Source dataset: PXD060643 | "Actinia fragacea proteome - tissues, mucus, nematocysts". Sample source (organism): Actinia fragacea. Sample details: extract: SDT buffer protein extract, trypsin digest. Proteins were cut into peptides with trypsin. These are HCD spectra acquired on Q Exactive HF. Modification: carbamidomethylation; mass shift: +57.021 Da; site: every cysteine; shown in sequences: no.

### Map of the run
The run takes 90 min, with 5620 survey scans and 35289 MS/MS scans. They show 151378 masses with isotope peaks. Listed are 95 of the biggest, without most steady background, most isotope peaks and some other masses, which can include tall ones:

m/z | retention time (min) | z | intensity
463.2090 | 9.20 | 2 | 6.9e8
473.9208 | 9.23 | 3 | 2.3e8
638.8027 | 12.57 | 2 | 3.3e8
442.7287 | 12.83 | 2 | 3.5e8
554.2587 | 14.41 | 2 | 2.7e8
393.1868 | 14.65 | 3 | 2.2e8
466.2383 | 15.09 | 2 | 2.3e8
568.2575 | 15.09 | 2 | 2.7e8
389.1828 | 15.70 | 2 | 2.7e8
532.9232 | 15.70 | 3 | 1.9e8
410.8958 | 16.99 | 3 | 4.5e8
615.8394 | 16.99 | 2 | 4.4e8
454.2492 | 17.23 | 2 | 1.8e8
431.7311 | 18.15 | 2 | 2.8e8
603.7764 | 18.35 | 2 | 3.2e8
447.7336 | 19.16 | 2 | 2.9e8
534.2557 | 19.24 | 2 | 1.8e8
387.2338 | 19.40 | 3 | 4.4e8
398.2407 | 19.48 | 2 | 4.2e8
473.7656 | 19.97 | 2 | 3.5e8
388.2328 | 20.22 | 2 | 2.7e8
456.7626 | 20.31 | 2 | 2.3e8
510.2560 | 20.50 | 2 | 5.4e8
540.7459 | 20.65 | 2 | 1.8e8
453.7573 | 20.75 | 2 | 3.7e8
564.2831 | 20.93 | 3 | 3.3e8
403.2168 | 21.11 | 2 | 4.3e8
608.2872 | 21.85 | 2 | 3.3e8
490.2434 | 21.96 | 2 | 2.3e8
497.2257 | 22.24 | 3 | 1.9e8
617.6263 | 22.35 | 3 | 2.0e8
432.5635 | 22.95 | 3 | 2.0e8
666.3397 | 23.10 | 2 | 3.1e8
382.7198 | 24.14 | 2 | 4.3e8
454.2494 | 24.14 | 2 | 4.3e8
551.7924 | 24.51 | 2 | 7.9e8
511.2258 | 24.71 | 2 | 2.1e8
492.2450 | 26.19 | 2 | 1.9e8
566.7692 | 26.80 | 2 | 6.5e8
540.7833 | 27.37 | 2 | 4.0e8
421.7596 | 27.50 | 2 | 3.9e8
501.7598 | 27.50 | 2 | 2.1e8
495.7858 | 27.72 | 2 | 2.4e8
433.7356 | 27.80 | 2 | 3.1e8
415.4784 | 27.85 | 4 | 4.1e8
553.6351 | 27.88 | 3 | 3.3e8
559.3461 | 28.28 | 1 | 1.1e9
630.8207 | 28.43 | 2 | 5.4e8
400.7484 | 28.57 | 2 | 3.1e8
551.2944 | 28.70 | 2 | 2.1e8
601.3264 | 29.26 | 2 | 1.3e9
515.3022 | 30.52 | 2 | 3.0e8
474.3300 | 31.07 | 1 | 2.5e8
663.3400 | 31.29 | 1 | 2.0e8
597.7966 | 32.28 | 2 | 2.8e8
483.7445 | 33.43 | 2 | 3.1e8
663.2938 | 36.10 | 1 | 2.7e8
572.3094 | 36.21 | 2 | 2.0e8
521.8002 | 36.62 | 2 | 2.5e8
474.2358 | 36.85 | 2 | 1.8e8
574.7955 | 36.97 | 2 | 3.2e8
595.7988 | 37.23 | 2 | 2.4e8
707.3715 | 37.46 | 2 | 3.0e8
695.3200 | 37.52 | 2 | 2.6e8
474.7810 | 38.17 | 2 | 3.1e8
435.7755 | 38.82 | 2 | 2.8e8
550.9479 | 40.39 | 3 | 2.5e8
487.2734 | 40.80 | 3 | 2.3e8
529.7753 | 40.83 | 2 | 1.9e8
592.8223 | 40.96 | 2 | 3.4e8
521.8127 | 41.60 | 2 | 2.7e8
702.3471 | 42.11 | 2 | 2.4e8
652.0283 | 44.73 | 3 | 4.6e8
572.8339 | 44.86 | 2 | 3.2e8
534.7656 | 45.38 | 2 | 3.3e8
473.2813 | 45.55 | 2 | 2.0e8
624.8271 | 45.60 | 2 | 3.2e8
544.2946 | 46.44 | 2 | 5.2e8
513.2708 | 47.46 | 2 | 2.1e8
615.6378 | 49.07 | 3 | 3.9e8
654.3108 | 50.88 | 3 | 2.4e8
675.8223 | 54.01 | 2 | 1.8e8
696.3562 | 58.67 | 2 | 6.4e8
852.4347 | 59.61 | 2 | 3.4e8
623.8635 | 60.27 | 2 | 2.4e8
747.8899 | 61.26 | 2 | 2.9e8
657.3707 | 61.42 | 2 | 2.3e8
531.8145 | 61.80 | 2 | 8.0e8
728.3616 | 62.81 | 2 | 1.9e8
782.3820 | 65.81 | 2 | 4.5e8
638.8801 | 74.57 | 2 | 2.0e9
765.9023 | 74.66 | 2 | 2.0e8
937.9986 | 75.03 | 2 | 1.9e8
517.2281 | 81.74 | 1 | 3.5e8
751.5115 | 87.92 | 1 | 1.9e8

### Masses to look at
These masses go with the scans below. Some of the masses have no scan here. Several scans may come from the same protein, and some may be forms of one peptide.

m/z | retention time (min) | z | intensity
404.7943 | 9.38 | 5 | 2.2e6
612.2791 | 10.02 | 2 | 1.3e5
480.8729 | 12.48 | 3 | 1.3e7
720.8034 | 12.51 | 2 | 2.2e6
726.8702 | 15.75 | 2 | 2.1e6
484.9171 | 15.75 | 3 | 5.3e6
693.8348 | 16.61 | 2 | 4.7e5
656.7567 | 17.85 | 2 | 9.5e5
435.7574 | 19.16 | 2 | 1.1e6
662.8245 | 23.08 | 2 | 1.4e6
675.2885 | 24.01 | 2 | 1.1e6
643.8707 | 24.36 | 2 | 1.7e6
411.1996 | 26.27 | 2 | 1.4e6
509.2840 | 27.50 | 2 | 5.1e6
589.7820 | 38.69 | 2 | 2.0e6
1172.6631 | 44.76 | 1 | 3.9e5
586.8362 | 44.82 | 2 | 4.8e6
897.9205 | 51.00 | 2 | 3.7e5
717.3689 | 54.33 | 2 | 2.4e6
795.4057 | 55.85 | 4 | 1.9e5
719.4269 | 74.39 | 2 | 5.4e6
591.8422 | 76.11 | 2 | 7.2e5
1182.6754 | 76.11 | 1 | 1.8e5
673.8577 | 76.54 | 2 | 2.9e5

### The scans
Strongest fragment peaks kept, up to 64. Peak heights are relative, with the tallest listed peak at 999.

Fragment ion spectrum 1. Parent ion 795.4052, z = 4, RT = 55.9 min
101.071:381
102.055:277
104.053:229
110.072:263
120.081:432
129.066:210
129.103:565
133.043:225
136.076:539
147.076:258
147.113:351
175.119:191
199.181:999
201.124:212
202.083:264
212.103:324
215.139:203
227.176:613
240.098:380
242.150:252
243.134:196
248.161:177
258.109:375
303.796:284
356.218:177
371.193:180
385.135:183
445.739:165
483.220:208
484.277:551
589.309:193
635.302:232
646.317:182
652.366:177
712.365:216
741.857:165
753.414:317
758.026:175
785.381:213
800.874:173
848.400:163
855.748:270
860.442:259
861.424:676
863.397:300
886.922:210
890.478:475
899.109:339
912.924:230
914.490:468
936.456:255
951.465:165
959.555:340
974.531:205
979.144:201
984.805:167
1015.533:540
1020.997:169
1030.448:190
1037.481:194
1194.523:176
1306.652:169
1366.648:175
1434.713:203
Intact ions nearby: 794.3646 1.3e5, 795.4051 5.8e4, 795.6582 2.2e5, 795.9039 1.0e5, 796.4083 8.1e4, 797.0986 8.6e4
Suggested sequence: ILEQLGTAADKTIECTGAESSIHTGIYATK (prob. 90%)
Ion assignments:
ion	m/z
Imm-Q	101.07
Imm-E	102.06
Imm-H	110.07
y1-H2O	129.10
Imm-C(cam)	133.04
Imm-Y	136.08
y1	147.11
a2	199.18
b2	227.18
y2	248.16
int(AAD)	258.11
b3	356.22
int(LEQ)	371.19
y8++	445.74
b4	484.28
y11++	589.31
y6	652.37
y7	753.41
y16++	848.40
y25+++	861.42
y8	890.48
y26+++	899.11
y17++	912.92
y28+++	984.81
y12	1306.65
y14	1434.71

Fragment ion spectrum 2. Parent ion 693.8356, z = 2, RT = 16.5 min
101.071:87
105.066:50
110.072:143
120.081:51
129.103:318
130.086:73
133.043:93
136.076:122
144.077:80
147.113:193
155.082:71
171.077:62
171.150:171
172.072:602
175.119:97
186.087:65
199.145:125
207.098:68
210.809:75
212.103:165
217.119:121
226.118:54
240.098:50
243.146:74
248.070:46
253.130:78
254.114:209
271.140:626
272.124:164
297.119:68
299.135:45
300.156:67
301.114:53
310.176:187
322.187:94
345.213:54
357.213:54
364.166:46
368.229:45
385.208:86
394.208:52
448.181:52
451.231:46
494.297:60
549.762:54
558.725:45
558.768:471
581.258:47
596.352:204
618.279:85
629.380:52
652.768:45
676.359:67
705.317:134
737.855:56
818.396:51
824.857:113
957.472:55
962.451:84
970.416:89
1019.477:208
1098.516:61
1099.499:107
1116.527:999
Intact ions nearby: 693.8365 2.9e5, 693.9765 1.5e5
Suggested sequence: NGVPGGSLSNQNDK (prob. 99%)
Ion assignments:
ion	m/z
Imm-Q	101.07
y1-H2O	129.10
y1-NH3	130.09
a2	144.08
y1	147.11
int(PG)	155.08
b2	172.07
int(PGG)	212.10
a3	243.15
b3-H2O	253.13
b3-NH3	254.11
b3	271.14
int(PGGS)	299.14
y11-H2O++	549.76
y11++	558.77
y5	618.28
y6	705.32
y7	818.40
y9	962.45
y10	1019.48
y11-H2O	1098.52
y11-NH3	1099.50
y11	1116.53

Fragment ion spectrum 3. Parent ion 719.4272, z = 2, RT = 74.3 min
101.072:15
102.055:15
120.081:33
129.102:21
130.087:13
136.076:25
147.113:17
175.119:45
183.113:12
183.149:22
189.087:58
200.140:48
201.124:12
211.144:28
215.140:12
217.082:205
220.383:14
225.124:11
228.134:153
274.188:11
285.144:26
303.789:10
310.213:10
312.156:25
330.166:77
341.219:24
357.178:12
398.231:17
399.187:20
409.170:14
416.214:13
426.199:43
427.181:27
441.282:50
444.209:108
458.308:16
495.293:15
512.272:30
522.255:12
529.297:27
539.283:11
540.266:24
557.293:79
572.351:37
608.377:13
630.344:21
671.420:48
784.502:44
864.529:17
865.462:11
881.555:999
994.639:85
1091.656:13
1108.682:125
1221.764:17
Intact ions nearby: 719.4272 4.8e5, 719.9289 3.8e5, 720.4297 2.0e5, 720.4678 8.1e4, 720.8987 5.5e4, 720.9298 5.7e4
Suggested sequence: SEINLPIVNALVR (prob. 99%)
Ion assignments:
ion	m/z
Imm-E	102.06
y1	175.12
int(LP-CO)	183.15
a2	189.09
int(IN-CO)	200.14
int(LP)	211.14
b2	217.08
int(IN)	228.13
y2	274.19
int(PIV)	310.21
b3-H2O	312.16
b3	330.17
int(INL)	341.22
int(EIN)	357.18
a4	416.21
b4-H2O	426.20
b4-NH3	427.18
y8++	441.28
b4	444.21
y4	458.31
int(PIVNA)	495.29
a5	529.30
b5-H2O	539.28
b5-NH3	540.27
b5	557.29
y5	572.35
int(PIVNAL)	608.38
y6	671.42
y7	784.50
y8-NH3	864.53
y8	881.56
y9	994.64
y10-NH3	1091.66
y10	1108.68
y11	1221.76

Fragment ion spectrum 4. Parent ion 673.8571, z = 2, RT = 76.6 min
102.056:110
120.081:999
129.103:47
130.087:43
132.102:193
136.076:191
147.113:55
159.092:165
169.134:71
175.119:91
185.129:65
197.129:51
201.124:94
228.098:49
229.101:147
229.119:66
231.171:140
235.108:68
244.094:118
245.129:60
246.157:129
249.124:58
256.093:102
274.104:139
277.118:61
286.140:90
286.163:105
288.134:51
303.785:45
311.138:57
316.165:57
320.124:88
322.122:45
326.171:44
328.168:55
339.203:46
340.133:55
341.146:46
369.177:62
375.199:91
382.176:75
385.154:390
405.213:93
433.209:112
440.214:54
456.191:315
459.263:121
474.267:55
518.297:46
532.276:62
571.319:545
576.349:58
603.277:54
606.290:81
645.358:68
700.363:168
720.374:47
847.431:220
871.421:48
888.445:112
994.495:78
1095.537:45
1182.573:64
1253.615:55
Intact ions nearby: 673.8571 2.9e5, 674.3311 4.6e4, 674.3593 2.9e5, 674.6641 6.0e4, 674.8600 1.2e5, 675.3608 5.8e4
Suggested sequence: IGDFIVNEPMVL (prob. 99%)
Ion assignments:
ion	m/z
Imm-E	102.06
Imm-F	120.08
y1	132.10
y2	231.17
b3	286.14
int(GDF)	320.12
int(PMV)	328.17
int(NEP)	341.15
a4	405.21
b4	433.21
int(VNEP)	440.21
y4	459.26
b6	645.36
b8-NH3	871.42
b8	888.45

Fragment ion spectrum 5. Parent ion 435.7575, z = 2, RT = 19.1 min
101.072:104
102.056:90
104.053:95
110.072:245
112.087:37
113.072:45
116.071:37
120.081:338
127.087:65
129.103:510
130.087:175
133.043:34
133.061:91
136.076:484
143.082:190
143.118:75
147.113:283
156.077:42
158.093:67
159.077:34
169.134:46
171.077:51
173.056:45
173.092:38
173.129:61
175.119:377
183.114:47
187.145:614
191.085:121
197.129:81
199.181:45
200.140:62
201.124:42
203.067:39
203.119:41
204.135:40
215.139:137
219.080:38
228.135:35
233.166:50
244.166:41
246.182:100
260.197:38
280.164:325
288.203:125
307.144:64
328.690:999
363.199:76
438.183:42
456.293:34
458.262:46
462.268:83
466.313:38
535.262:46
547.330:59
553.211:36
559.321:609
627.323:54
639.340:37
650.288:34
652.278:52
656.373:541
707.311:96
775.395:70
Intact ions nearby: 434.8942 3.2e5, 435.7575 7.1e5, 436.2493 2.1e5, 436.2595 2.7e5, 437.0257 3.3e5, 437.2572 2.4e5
Suggested sequence: TLPPVTSR (prob. 95%)
Ion assignments:
ion	m/z
Imm-R-NH3	112.09
y1-NH3	158.09
int(VT-CO)	173.13
y1	175.12
int(VT-H2O)	183.11
a2	187.15
b2-H2O	197.13
int(VT)	201.12
b2	215.14
y5++	280.16
y6++	328.69
y3	363.20
y4	462.27
y5	559.32
y6	656.37

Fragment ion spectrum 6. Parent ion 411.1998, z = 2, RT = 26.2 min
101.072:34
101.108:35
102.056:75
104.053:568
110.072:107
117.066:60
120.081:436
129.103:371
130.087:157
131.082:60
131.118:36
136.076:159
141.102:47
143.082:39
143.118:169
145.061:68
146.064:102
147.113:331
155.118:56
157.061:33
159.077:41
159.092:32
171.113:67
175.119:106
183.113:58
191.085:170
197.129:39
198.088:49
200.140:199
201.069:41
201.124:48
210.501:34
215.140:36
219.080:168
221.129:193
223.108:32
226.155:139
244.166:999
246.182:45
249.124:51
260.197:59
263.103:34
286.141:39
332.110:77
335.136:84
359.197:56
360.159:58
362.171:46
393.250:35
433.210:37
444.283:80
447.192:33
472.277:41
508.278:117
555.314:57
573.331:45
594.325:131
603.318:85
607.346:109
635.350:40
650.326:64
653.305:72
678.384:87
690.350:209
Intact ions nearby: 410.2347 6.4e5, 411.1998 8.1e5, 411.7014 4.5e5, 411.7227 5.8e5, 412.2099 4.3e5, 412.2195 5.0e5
Suggested sequence: MSMLDPK (prob. 99%)
Ion assignments:
ion	m/z
Imm-K	101.11
Imm-M	104.05
y1-H2O	129.10
y1-NH3	130.09
y1	147.11
a2	191.09
b2-H2O	201.07
b2	219.08
y2-H2O	226.16
y2	244.17
b3-H2O	332.11
y3	359.20
int(MLD)	360.16
int(SMLD)	447.19
y4	472.28
y5	603.32
y6	690.35

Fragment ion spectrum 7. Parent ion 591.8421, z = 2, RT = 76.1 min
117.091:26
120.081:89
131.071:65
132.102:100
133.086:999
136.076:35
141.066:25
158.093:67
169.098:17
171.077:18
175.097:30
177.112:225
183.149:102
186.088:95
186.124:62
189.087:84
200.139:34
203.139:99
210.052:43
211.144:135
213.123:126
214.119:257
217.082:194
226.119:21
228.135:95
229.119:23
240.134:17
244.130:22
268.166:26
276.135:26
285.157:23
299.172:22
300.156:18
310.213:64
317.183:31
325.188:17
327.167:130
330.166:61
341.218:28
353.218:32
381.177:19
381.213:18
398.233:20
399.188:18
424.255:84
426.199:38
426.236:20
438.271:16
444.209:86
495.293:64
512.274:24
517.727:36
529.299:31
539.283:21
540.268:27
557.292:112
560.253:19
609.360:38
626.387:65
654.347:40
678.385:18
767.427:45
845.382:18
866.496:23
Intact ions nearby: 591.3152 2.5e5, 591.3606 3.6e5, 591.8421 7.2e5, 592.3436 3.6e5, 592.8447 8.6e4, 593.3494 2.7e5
Compared with scan 3, this peptide measures about 255.17 Da lighter. Shared peaks include scan 3's b2, b3, b4 and b5. Shifted by that mass: that scan's y4 to 203.14 (y2 here), y5 to 317.18 (y3 here), y8 to 626.39 (y6 here).
Suggested sequence: SEINLPIVNAL (prob. 99%)
Ion assignments:
ion	m/z
y1	132.10
a2	189.09
y2	203.14
b2	217.08
int(VNA)	285.16
y3-H2O	299.17
y3-NH3	300.16
int(PIV)	310.21
y3	317.18
int(NLP)	325.19
b3	330.17
int(INL)	341.22
int(PIVN)	424.26
b4-H2O	426.20
int(INLP)	438.27
b4	444.21
int(PIVNA)	495.29
a5	529.30
b5-H2O	539.28
b5-NH3	540.27
b5	557.29
y6-NH3	609.36
y6	626.39
b6	654.35
b7	767.43
b8	866.50

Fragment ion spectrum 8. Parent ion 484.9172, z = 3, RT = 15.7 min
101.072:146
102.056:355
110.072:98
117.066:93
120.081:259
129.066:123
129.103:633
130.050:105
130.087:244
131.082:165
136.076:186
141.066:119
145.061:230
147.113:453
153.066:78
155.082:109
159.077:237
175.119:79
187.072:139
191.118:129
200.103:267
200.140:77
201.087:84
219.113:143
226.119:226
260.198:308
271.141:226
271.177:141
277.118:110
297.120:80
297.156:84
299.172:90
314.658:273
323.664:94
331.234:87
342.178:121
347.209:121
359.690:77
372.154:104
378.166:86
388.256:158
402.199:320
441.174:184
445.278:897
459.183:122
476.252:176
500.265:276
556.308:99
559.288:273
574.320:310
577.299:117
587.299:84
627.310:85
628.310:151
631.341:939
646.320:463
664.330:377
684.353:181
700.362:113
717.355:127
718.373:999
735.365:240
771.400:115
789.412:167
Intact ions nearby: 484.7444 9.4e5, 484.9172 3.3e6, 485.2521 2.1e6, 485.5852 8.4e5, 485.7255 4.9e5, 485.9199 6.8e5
Suggested sequence: KAFETSASGEGGAIK (prob. 99%)
Ion assignments:
ion	m/z
int(GA-CO)	101.07
Imm-E	102.06
int(SG-CO)	117.07
Imm-F	120.08
int(GA)	129.07
y1-H2O	129.10
y1-NH3	130.09
int(SA-CO)	131.08
int(SA-H2O)	141.07
int(SG)	145.06
y1	147.11
int(SA)	159.08
int(GE)	187.07
int(AF-CO)	191.12
b2	200.14
int(AF)	219.11
y2	260.20
int(FE)	277.12
int(GGAI)	299.17
b6-H2O++	323.66
y3	331.23
b3	347.21
y8++	359.69
int(FET)	378.17
y4	388.26
y5	445.28
b4	476.25
y6-H2O	556.31
b5-H2O	559.29
y6	574.32
b5	577.30
y13++	627.31
y7	631.34
b6-H2O	646.32
b6	664.33
y8-H2O	700.36
b7-H2O	717.36
y8	718.37
b7	735.37
y9-H2O	771.40
y9	789.41

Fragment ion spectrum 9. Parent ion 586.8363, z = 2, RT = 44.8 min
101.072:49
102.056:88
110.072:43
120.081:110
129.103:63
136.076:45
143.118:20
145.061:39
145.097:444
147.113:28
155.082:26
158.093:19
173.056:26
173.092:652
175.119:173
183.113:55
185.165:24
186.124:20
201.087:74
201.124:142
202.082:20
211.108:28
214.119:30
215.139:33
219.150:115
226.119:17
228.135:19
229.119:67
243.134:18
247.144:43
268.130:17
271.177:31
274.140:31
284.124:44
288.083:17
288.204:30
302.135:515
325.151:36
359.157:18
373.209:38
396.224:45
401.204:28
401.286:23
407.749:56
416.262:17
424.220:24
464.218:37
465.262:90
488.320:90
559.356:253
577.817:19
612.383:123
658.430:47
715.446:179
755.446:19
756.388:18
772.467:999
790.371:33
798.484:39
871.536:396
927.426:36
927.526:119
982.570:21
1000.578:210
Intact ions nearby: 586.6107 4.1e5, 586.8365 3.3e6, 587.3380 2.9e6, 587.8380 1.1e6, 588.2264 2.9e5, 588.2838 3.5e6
Suggested sequence: TAEVGGVASLIR (prob. 99%)
Ion assignments:
ion	m/z
Imm-E	102.06
a2	145.10
b2-H2O	155.08
y1-NH3	158.09
b2	173.09
y1	175.12
int(SL-H2O)	183.11
int(AE)	201.09
int(SL)	201.12
int(EV-H2O)	211.11
int(VGG)	214.12
int(GVA)	228.14
int(EV)	229.12
y2-NH3	271.18
a3	274.14
b3-H2O	284.12
y2	288.20
b3	302.14
a4	373.21
b4	401.20
y3	401.29
y4	488.32
y5	559.36
y6	658.43
y7	715.45
y8-NH3	755.45
y8	772.47
y9	871.54
y10-H2O	982.57
y10	1000.58

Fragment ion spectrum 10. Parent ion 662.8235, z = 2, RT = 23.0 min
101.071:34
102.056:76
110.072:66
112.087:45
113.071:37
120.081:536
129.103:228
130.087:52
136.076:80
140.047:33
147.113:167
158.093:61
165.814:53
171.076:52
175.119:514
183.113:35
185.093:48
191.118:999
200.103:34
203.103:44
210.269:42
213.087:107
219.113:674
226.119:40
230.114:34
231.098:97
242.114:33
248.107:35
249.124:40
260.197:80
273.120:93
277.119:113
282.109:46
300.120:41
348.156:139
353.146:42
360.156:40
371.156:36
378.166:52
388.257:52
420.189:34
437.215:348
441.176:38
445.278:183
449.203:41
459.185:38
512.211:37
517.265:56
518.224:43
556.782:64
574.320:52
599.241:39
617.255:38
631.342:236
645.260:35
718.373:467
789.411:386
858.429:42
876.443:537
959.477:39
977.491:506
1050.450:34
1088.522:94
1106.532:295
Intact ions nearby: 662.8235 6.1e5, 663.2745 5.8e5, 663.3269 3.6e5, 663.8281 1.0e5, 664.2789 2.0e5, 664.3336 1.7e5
Relative to scan 8, the neutral mass is about 128.10 Da lighter. Recurring here: scan 8's y1, y2, y4, y5, y6, y7, y8 and y9. Shifted by that mass: scan 8's b3 to 219.11 (b2 here), b4 to 348.16 (b3 here), b5 to 449.20 (b4 here).
Suggested sequence: AFETSASGEGGAIK (prob. 99%)
Ion assignments:
ion	m/z
Imm-E	102.06
Imm-F	120.08
y1-H2O	129.10
y1-NH3	130.09
y1	147.11
a2	191.12
int(ET-CO)	203.10
int(ET-H2O)	213.09
b2	219.11
int(ET)	231.10
int(FE-CO)	249.12
y2	260.20
int(FE)	277.12
b3	348.16
int(FET-H2O)	360.16
int(FET)	378.17
y4	388.26
y5	445.28
b4	449.20
b5-H2O	518.22
y6	574.32
y7	631.34
y8	718.37
y9	789.41
y10-H2O	858.43
y10	876.44
y11-H2O	959.48
y11	977.49
y12-H2O	1088.52
y12	1106.53

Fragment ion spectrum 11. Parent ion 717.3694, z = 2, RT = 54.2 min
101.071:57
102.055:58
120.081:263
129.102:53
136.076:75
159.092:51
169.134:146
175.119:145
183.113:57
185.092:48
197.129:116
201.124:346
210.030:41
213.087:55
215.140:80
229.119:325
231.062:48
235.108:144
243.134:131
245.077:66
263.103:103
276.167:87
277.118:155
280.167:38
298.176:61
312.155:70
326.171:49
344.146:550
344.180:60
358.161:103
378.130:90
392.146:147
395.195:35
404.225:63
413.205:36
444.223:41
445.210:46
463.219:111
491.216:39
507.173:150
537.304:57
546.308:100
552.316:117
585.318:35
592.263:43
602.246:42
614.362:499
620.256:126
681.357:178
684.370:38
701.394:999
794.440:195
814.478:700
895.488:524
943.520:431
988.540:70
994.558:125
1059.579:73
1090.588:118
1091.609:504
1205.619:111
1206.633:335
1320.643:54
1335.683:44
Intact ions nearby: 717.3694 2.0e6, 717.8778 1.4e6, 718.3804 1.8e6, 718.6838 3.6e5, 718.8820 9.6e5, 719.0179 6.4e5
Suggested sequence: no reliable match

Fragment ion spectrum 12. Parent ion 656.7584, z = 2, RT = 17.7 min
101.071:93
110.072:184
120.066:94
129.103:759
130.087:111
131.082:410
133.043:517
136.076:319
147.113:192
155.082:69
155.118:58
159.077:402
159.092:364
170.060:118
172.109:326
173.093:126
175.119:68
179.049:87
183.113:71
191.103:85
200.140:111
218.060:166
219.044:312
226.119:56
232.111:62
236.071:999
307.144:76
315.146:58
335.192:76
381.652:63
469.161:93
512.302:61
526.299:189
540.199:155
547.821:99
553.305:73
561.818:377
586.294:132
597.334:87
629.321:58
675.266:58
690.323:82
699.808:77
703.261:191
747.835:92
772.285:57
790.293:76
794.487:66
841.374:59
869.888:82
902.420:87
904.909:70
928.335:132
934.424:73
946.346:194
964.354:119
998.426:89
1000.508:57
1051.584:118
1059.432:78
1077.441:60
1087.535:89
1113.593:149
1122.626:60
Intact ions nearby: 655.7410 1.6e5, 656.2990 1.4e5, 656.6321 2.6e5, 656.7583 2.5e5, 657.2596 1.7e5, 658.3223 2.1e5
Suggested sequence: GCHNAYSSSICG (prob. 99%)
Ion assignments:
ion	m/z
Imm-H	110.07
Imm-C(cam)	133.04
Imm-Y	136.08
b2	218.06
y2	236.07
b4	469.16
b5	540.20
a6	675.27
b6	703.26
b7-H2O	772.29
b7	790.29
b9-H2O	946.35
b9	964.35
b10-H2O	1059.43
b10	1077.44

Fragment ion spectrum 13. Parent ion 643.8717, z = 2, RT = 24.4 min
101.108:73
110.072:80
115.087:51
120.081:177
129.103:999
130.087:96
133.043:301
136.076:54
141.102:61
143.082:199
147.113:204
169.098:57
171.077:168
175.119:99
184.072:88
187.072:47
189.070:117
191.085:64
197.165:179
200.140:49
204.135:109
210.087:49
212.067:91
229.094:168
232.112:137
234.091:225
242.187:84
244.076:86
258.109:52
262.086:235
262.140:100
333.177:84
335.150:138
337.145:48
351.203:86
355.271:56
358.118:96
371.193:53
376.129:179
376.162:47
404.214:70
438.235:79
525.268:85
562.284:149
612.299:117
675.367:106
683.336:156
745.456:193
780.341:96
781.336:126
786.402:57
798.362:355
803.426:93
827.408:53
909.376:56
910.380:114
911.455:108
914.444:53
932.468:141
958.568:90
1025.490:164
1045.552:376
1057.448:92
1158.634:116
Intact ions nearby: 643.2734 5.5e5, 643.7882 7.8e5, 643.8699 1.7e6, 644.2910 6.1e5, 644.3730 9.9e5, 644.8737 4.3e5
Suggested sequence: KILEQLGTAADK (prob. 99%)
Ion assignments:
ion	m/z
a1	101.11
y1-H2O	129.10
y1-NH3	130.09
y1	147.11
b2	242.19
int(AAD)	258.11
y2	262.14
y3	333.18
b3	355.27
int(LEQ)	371.19
y4	404.21
y6	562.28
y7	675.37
y8-NH3	786.40
y8	803.43
y9	932.47
y10	1045.55
y11	1158.63

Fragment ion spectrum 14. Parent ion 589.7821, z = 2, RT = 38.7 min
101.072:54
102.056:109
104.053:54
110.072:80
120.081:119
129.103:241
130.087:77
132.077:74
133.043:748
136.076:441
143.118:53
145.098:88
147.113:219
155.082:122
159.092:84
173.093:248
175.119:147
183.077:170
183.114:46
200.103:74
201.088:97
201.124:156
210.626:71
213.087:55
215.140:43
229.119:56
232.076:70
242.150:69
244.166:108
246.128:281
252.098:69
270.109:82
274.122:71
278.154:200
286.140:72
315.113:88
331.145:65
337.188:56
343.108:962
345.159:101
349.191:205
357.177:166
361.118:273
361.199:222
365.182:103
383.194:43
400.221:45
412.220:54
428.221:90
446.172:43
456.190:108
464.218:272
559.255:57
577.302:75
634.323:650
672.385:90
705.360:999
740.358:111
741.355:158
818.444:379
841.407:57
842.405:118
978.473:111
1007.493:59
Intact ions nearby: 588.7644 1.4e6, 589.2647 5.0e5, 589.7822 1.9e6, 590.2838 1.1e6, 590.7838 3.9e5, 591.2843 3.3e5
Suggested sequence: EACLAGIDAMK (prob. 99%)
Ion assignments:
ion	m/z
a1	102.06
Imm-M	104.05
y1-H2O	129.10
y1-NH3	130.09
Imm-C(cam)	133.04
y1	147.11
a2	173.09
b2-H2O	183.08
b2	201.09
int(ID-CO)	201.12
int(ID)	229.12
int(AC)	232.08
int(LAG)	242.15
int(CL-CO)	246.13
int(CL)	274.12
y2	278.15
int(GID)	286.14
b3-H2O	343.11
int(ACL)	345.16
y3	349.19
int(AGID)	357.18
b3	361.12
b4-H2O	456.19
y4	464.22
y5	577.30
y6	634.32
y7	705.36
y8	818.44
y9	978.47

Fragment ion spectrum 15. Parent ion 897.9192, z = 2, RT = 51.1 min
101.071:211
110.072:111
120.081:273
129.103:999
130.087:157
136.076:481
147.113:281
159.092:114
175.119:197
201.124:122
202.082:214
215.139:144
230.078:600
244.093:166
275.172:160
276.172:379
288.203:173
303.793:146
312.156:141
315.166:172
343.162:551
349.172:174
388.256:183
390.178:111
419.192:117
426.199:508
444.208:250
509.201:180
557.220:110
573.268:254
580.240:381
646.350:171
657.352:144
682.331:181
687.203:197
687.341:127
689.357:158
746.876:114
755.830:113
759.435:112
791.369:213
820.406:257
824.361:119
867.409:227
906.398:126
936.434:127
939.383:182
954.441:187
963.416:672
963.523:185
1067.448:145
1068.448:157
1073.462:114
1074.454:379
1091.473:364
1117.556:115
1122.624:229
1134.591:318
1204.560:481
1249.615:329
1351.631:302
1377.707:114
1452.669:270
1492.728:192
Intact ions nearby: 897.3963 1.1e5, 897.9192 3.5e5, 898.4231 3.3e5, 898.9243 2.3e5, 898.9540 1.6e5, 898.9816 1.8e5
Suggested sequence: NDLTFLQGDCNEIQK (prob. 99%)
Ion assignments:
ion	m/z
Imm-Q	101.07
Imm-F	120.08
y1-H2O	129.10
y1-NH3	130.09
y1	147.11
a2	202.08
int(LT)	215.14
b2	230.08
int(NE)	244.09
y2	275.17
a3	315.17
b3	343.16
y3	388.26
b4-H2O	426.20
b4	444.21
b5-H2O	573.27
b6-NH3	687.34
y6	791.37
y7	906.40
y8	963.42
y9-H2O	1073.46
y9-NH3	1074.45
y9	1091.47
y10	1204.56
y11	1351.63
y12	1452.67

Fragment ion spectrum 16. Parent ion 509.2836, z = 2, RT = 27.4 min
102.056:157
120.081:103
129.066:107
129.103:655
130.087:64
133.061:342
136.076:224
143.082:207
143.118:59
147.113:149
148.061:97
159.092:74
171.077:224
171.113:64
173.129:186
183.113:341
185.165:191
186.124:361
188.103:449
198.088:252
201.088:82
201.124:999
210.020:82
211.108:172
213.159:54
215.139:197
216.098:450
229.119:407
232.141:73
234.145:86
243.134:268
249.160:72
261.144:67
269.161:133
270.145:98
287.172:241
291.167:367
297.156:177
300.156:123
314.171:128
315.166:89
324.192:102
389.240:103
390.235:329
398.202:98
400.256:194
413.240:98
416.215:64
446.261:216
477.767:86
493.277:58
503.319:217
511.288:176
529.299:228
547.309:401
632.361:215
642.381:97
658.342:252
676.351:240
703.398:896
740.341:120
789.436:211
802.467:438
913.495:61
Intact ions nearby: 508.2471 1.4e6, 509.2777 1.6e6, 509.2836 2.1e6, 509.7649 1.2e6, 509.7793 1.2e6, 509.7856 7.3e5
Suggested sequence: NTVAEIVGSK (prob. 99%)
Ion assignments:
ion	m/z
Imm-E	102.06
y1-H2O	129.10
y1-NH3	130.09
y1	147.11
a2	188.10
b2-H2O	198.09
b2	216.10
y2	234.15
a3	287.17
y3	291.17
b3-H2O	297.16
int(VAE)	300.16
int(AEI)	314.17
b3	315.17
y4	390.24
int(VAEI)	413.24
y5	503.32
y6	632.36
y7	703.40
y8	802.47

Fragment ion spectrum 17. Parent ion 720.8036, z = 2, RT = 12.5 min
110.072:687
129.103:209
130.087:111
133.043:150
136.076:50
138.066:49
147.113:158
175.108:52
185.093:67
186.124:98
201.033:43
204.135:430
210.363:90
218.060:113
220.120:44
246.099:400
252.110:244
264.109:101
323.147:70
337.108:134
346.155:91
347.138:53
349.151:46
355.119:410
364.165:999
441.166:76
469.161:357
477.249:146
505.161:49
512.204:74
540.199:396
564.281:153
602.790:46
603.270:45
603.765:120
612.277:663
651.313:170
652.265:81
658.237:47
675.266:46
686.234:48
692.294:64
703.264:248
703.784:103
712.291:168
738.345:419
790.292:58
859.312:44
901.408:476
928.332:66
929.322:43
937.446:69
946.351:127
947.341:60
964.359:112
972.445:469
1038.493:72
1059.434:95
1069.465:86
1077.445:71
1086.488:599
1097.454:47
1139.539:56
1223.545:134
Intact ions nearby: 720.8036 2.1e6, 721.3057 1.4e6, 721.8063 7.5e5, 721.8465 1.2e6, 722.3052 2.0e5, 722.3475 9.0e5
Relative to scan 12, this peptide measures about 128.09 Da heavier. The peaks in common include that scan's b2, b4, b5, b6, b7, b9 and b10. Shifted by that mass: that scan's y2 to 364.17 (y3 here).
Suggested sequence: GCHNAYSSSICGK (prob. 99%)
Ion assignments:
ion	m/z
Imm-H	110.07
y1-H2O	129.10
y1-NH3	130.09
Imm-C(cam)	133.04
Imm-Y	136.08
y1	147.11
y2-H2O	186.12
y2	204.14
b2	218.06
int(HN)	252.11
int(HNA)	323.15
b3-H2O	337.11
y3-H2O	346.16
y3-NH3	347.14
int(NAY)	349.15
b3	355.12
y3	364.17
a4	441.17
b4	469.16
y4	477.25
a5	512.20
b5	540.20
y5	564.28
y11-H2O++	603.27
y11-NH3++	603.77
y11++	612.28
y6	651.31
a6	675.27
b6-NH3	686.23
y12++	692.29
b6	703.26
p-NH3++	712.29
y7	738.35
b7	790.29
b8-H2O	859.31
y8	901.41
b9-H2O	946.35
b9	964.36
y9	972.45
b10-H2O	1059.43
y10-NH3	1069.47
b10	1077.45
y10	1086.49
y11	1223.55

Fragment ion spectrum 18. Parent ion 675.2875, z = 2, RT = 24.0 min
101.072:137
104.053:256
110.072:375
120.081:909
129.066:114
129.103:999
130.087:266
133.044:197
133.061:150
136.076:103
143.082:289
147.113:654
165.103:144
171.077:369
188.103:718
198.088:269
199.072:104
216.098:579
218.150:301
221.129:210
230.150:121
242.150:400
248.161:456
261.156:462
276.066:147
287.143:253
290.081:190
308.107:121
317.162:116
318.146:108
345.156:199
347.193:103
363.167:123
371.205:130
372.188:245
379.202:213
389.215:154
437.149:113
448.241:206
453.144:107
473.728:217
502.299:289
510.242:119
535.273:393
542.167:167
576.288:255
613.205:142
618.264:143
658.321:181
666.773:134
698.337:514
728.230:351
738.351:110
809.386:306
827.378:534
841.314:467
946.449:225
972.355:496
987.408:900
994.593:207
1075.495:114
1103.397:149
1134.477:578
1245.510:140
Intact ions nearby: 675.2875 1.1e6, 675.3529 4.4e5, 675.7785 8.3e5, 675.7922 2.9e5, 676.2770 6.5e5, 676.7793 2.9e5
Suggested sequence: NTFCEYSTEAK (prob. 99%)
Ion assignments:
ion	m/z
Imm-F	120.08
y1-H2O	129.10
y1-NH3	130.09
Imm-C(cam)	133.04
Imm-Y	136.08
y1	147.11
a2	188.10
b2-H2O	198.09
b2-NH3	199.07
b2	216.10
y2	218.15
int(CE)	290.08
int(FC)	308.11
b3-H2O	345.16
y3	347.19
b3	363.17
int(FCE)	437.15
y4	448.24
int(CEY)	453.14
y5	535.27
y10++	618.26
p-NH3++	666.77
y6	698.34
y7	827.38
y8	987.41
y9	1134.48
Probable second peptide in the scan: DCEHADIMMTK (2+), giving y2 248.16, b2 276.07, y3 379.20, y4 510.24, b4 542.17, b5 613.21, b6 728.23, y6 738.35, y7 809.39, b7 841.31, y8 946.45, b8 972.36, y9 1075.50, b9 1103.40

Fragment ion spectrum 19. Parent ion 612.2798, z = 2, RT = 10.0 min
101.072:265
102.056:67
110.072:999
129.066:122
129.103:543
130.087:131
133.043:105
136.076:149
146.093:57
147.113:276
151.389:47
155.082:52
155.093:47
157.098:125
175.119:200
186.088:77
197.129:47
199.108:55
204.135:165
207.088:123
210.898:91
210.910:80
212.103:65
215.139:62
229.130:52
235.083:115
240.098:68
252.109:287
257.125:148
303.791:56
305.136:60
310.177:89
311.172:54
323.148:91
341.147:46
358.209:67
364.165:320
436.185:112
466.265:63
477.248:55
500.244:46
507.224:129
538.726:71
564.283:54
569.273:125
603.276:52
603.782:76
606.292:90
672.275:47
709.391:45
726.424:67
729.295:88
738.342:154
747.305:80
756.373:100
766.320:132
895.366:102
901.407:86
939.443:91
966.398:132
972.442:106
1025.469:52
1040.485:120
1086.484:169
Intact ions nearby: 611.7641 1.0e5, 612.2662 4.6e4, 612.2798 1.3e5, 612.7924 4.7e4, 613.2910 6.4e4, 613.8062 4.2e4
Relative to scan 17, this peptide measures about 217.05 Da lighter. Recurring here: scan 17's y2, y3, y4, y5, y7, y8, y9 and y10. Shifted by that mass: that scan's b4 to 252.11 (b2 here), b5 to 323.15 (b3 here), b9 to 747.31 (b7 here).
Suggested sequence: HNAYSSSICGK (prob. 99%)
Ion assignments:
ion	m/z
Imm-H	110.07
y1-H2O	129.10
y1-NH3	130.09
Imm-C(cam)	133.04
Imm-Y	136.08
y1	147.11
int(NA)	186.09
y2	204.14
b2-NH3	235.08
b2	252.11
b3-H2O	305.14
b3	323.15
y3	364.17
int(NAYS)	436.19
y4	477.25
y5	564.28
p-H2O++	603.28
p-H2O++ isotope	603.78
b7-H2O	729.30
y7	738.34
b7	747.31
y8	901.41
y9	972.44
y10	1086.48

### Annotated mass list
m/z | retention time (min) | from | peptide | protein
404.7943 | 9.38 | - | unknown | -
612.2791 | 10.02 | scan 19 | HNAYSSSICGK | U-actitoxin-Avd8d-like (A0A6P8H612)
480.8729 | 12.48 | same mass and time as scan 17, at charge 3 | GCHNAYSSSICGK | U-actitoxin-Avd8d-like (A0A6P8H612)
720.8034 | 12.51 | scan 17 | GCHNAYSSSICGK | U-actitoxin-Avd8d-like (A0A6P8H612)
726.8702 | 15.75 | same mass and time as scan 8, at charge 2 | KAFETSASGEGGAIK | Sorbitol dehydrogenase (A0A6P8HKA1)
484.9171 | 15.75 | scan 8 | KAFETSASGEGGAIK | Sorbitol dehydrogenase (A0A6P8HKA1)
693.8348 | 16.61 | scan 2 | NGVPGGSLSNQNDK | Carboxypeptidase Q (A0A6P8H8F7)
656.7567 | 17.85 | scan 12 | GCHNAYSSSICG | U-actitoxin-Avd8d-like (A0A6P8H612)
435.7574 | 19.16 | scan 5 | TLPPVTSR | Carboxypeptidase Q (A0A6P8H8F7)
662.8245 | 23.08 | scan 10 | AFETSASGEGGAIK | Sorbitol dehydrogenase (A0A6P8HKA1)
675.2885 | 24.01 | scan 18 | NTFCEYSTEAK | Uncharacterized protein LOC116296574 isoform X2 (A0A6P8I647)
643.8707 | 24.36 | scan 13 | KILEQLGTAADK | Sorbitol dehydrogenase (A0A6P8HKA1)
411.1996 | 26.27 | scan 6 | MSMLDPK | Uncharacterized protein LOC116296574 isoform X2 (A0A6P8I647)
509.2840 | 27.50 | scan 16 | NTVAEIVGSK | Carboxypeptidase Q (A0A6P8H8F7)
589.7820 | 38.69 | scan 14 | EACLAGIDAMK | Uncharacterized protein LOC116296574 isoform X2 (A0A6P8I647)
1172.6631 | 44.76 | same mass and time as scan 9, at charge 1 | TAEVGGVASLIR | Carboxypeptidase Q (A0A6P8H8F7)
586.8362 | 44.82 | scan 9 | TAEVGGVASLIR | Carboxypeptidase Q (A0A6P8H8F7)
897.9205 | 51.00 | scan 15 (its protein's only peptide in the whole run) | NDLTFLQGDCNEIQK | Uncharacterized protein LOC116298193 (A0A6P8I4N9) (rests on one peptide)
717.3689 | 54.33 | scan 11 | unknown | -
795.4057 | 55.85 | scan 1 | ILEQLGTAADKTIECTGAESSIHTGIYATK | Sorbitol dehydrogenase (A0A6P8HKA1)
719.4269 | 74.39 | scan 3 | SEINLPIVNALVR | Sorbitol dehydrogenase (A0A6P8HKA1)
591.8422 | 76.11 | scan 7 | SEINLPIVNAL | Sorbitol dehydrogenase (A0A6P8HKA1)
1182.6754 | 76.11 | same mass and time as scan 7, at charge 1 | SEINLPIVNAL | Sorbitol dehydrogenase (A0A6P8HKA1)
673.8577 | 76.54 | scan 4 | IGDFIVNEPMVL | Sorbitol dehydrogenase (A0A6P8HKA1)

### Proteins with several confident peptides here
- Scans 1, 3, 4, 7, 8, 10 and 13: 7 peptides of Sorbitol dehydrogenase (LOC116290256, A0A6P8HKA1, Actinia tenebrosa). These scans cover residues 54-65, 232-262, 275-287 and 330-344 of its 351 residues.
- Scans 2, 5, 9 and 16: 4 peptides of Carboxypeptidase Q (LOC116289924, A0A6P8H8F7, Actinia tenebrosa). These scans cover residues 199-210, 267-284 and 420-433 of its 476 residues.
- Scans 6, 14 and 18: 3 peptides of Uncharacterized protein LOC116296574 isoform X2 (LOC116296574, A0A6P8I647, Actinia tenebrosa). These scans cover residues 54-64, 244-254 and 489-495 of its 785 residues.
- Scans 12, 17 and 19: 3 peptides of U-actitoxin-Avd8d-like (LOC116289063, A0A6P8H612, Actinia tenebrosa). These scans cover residues 40-52 of its 82 residues.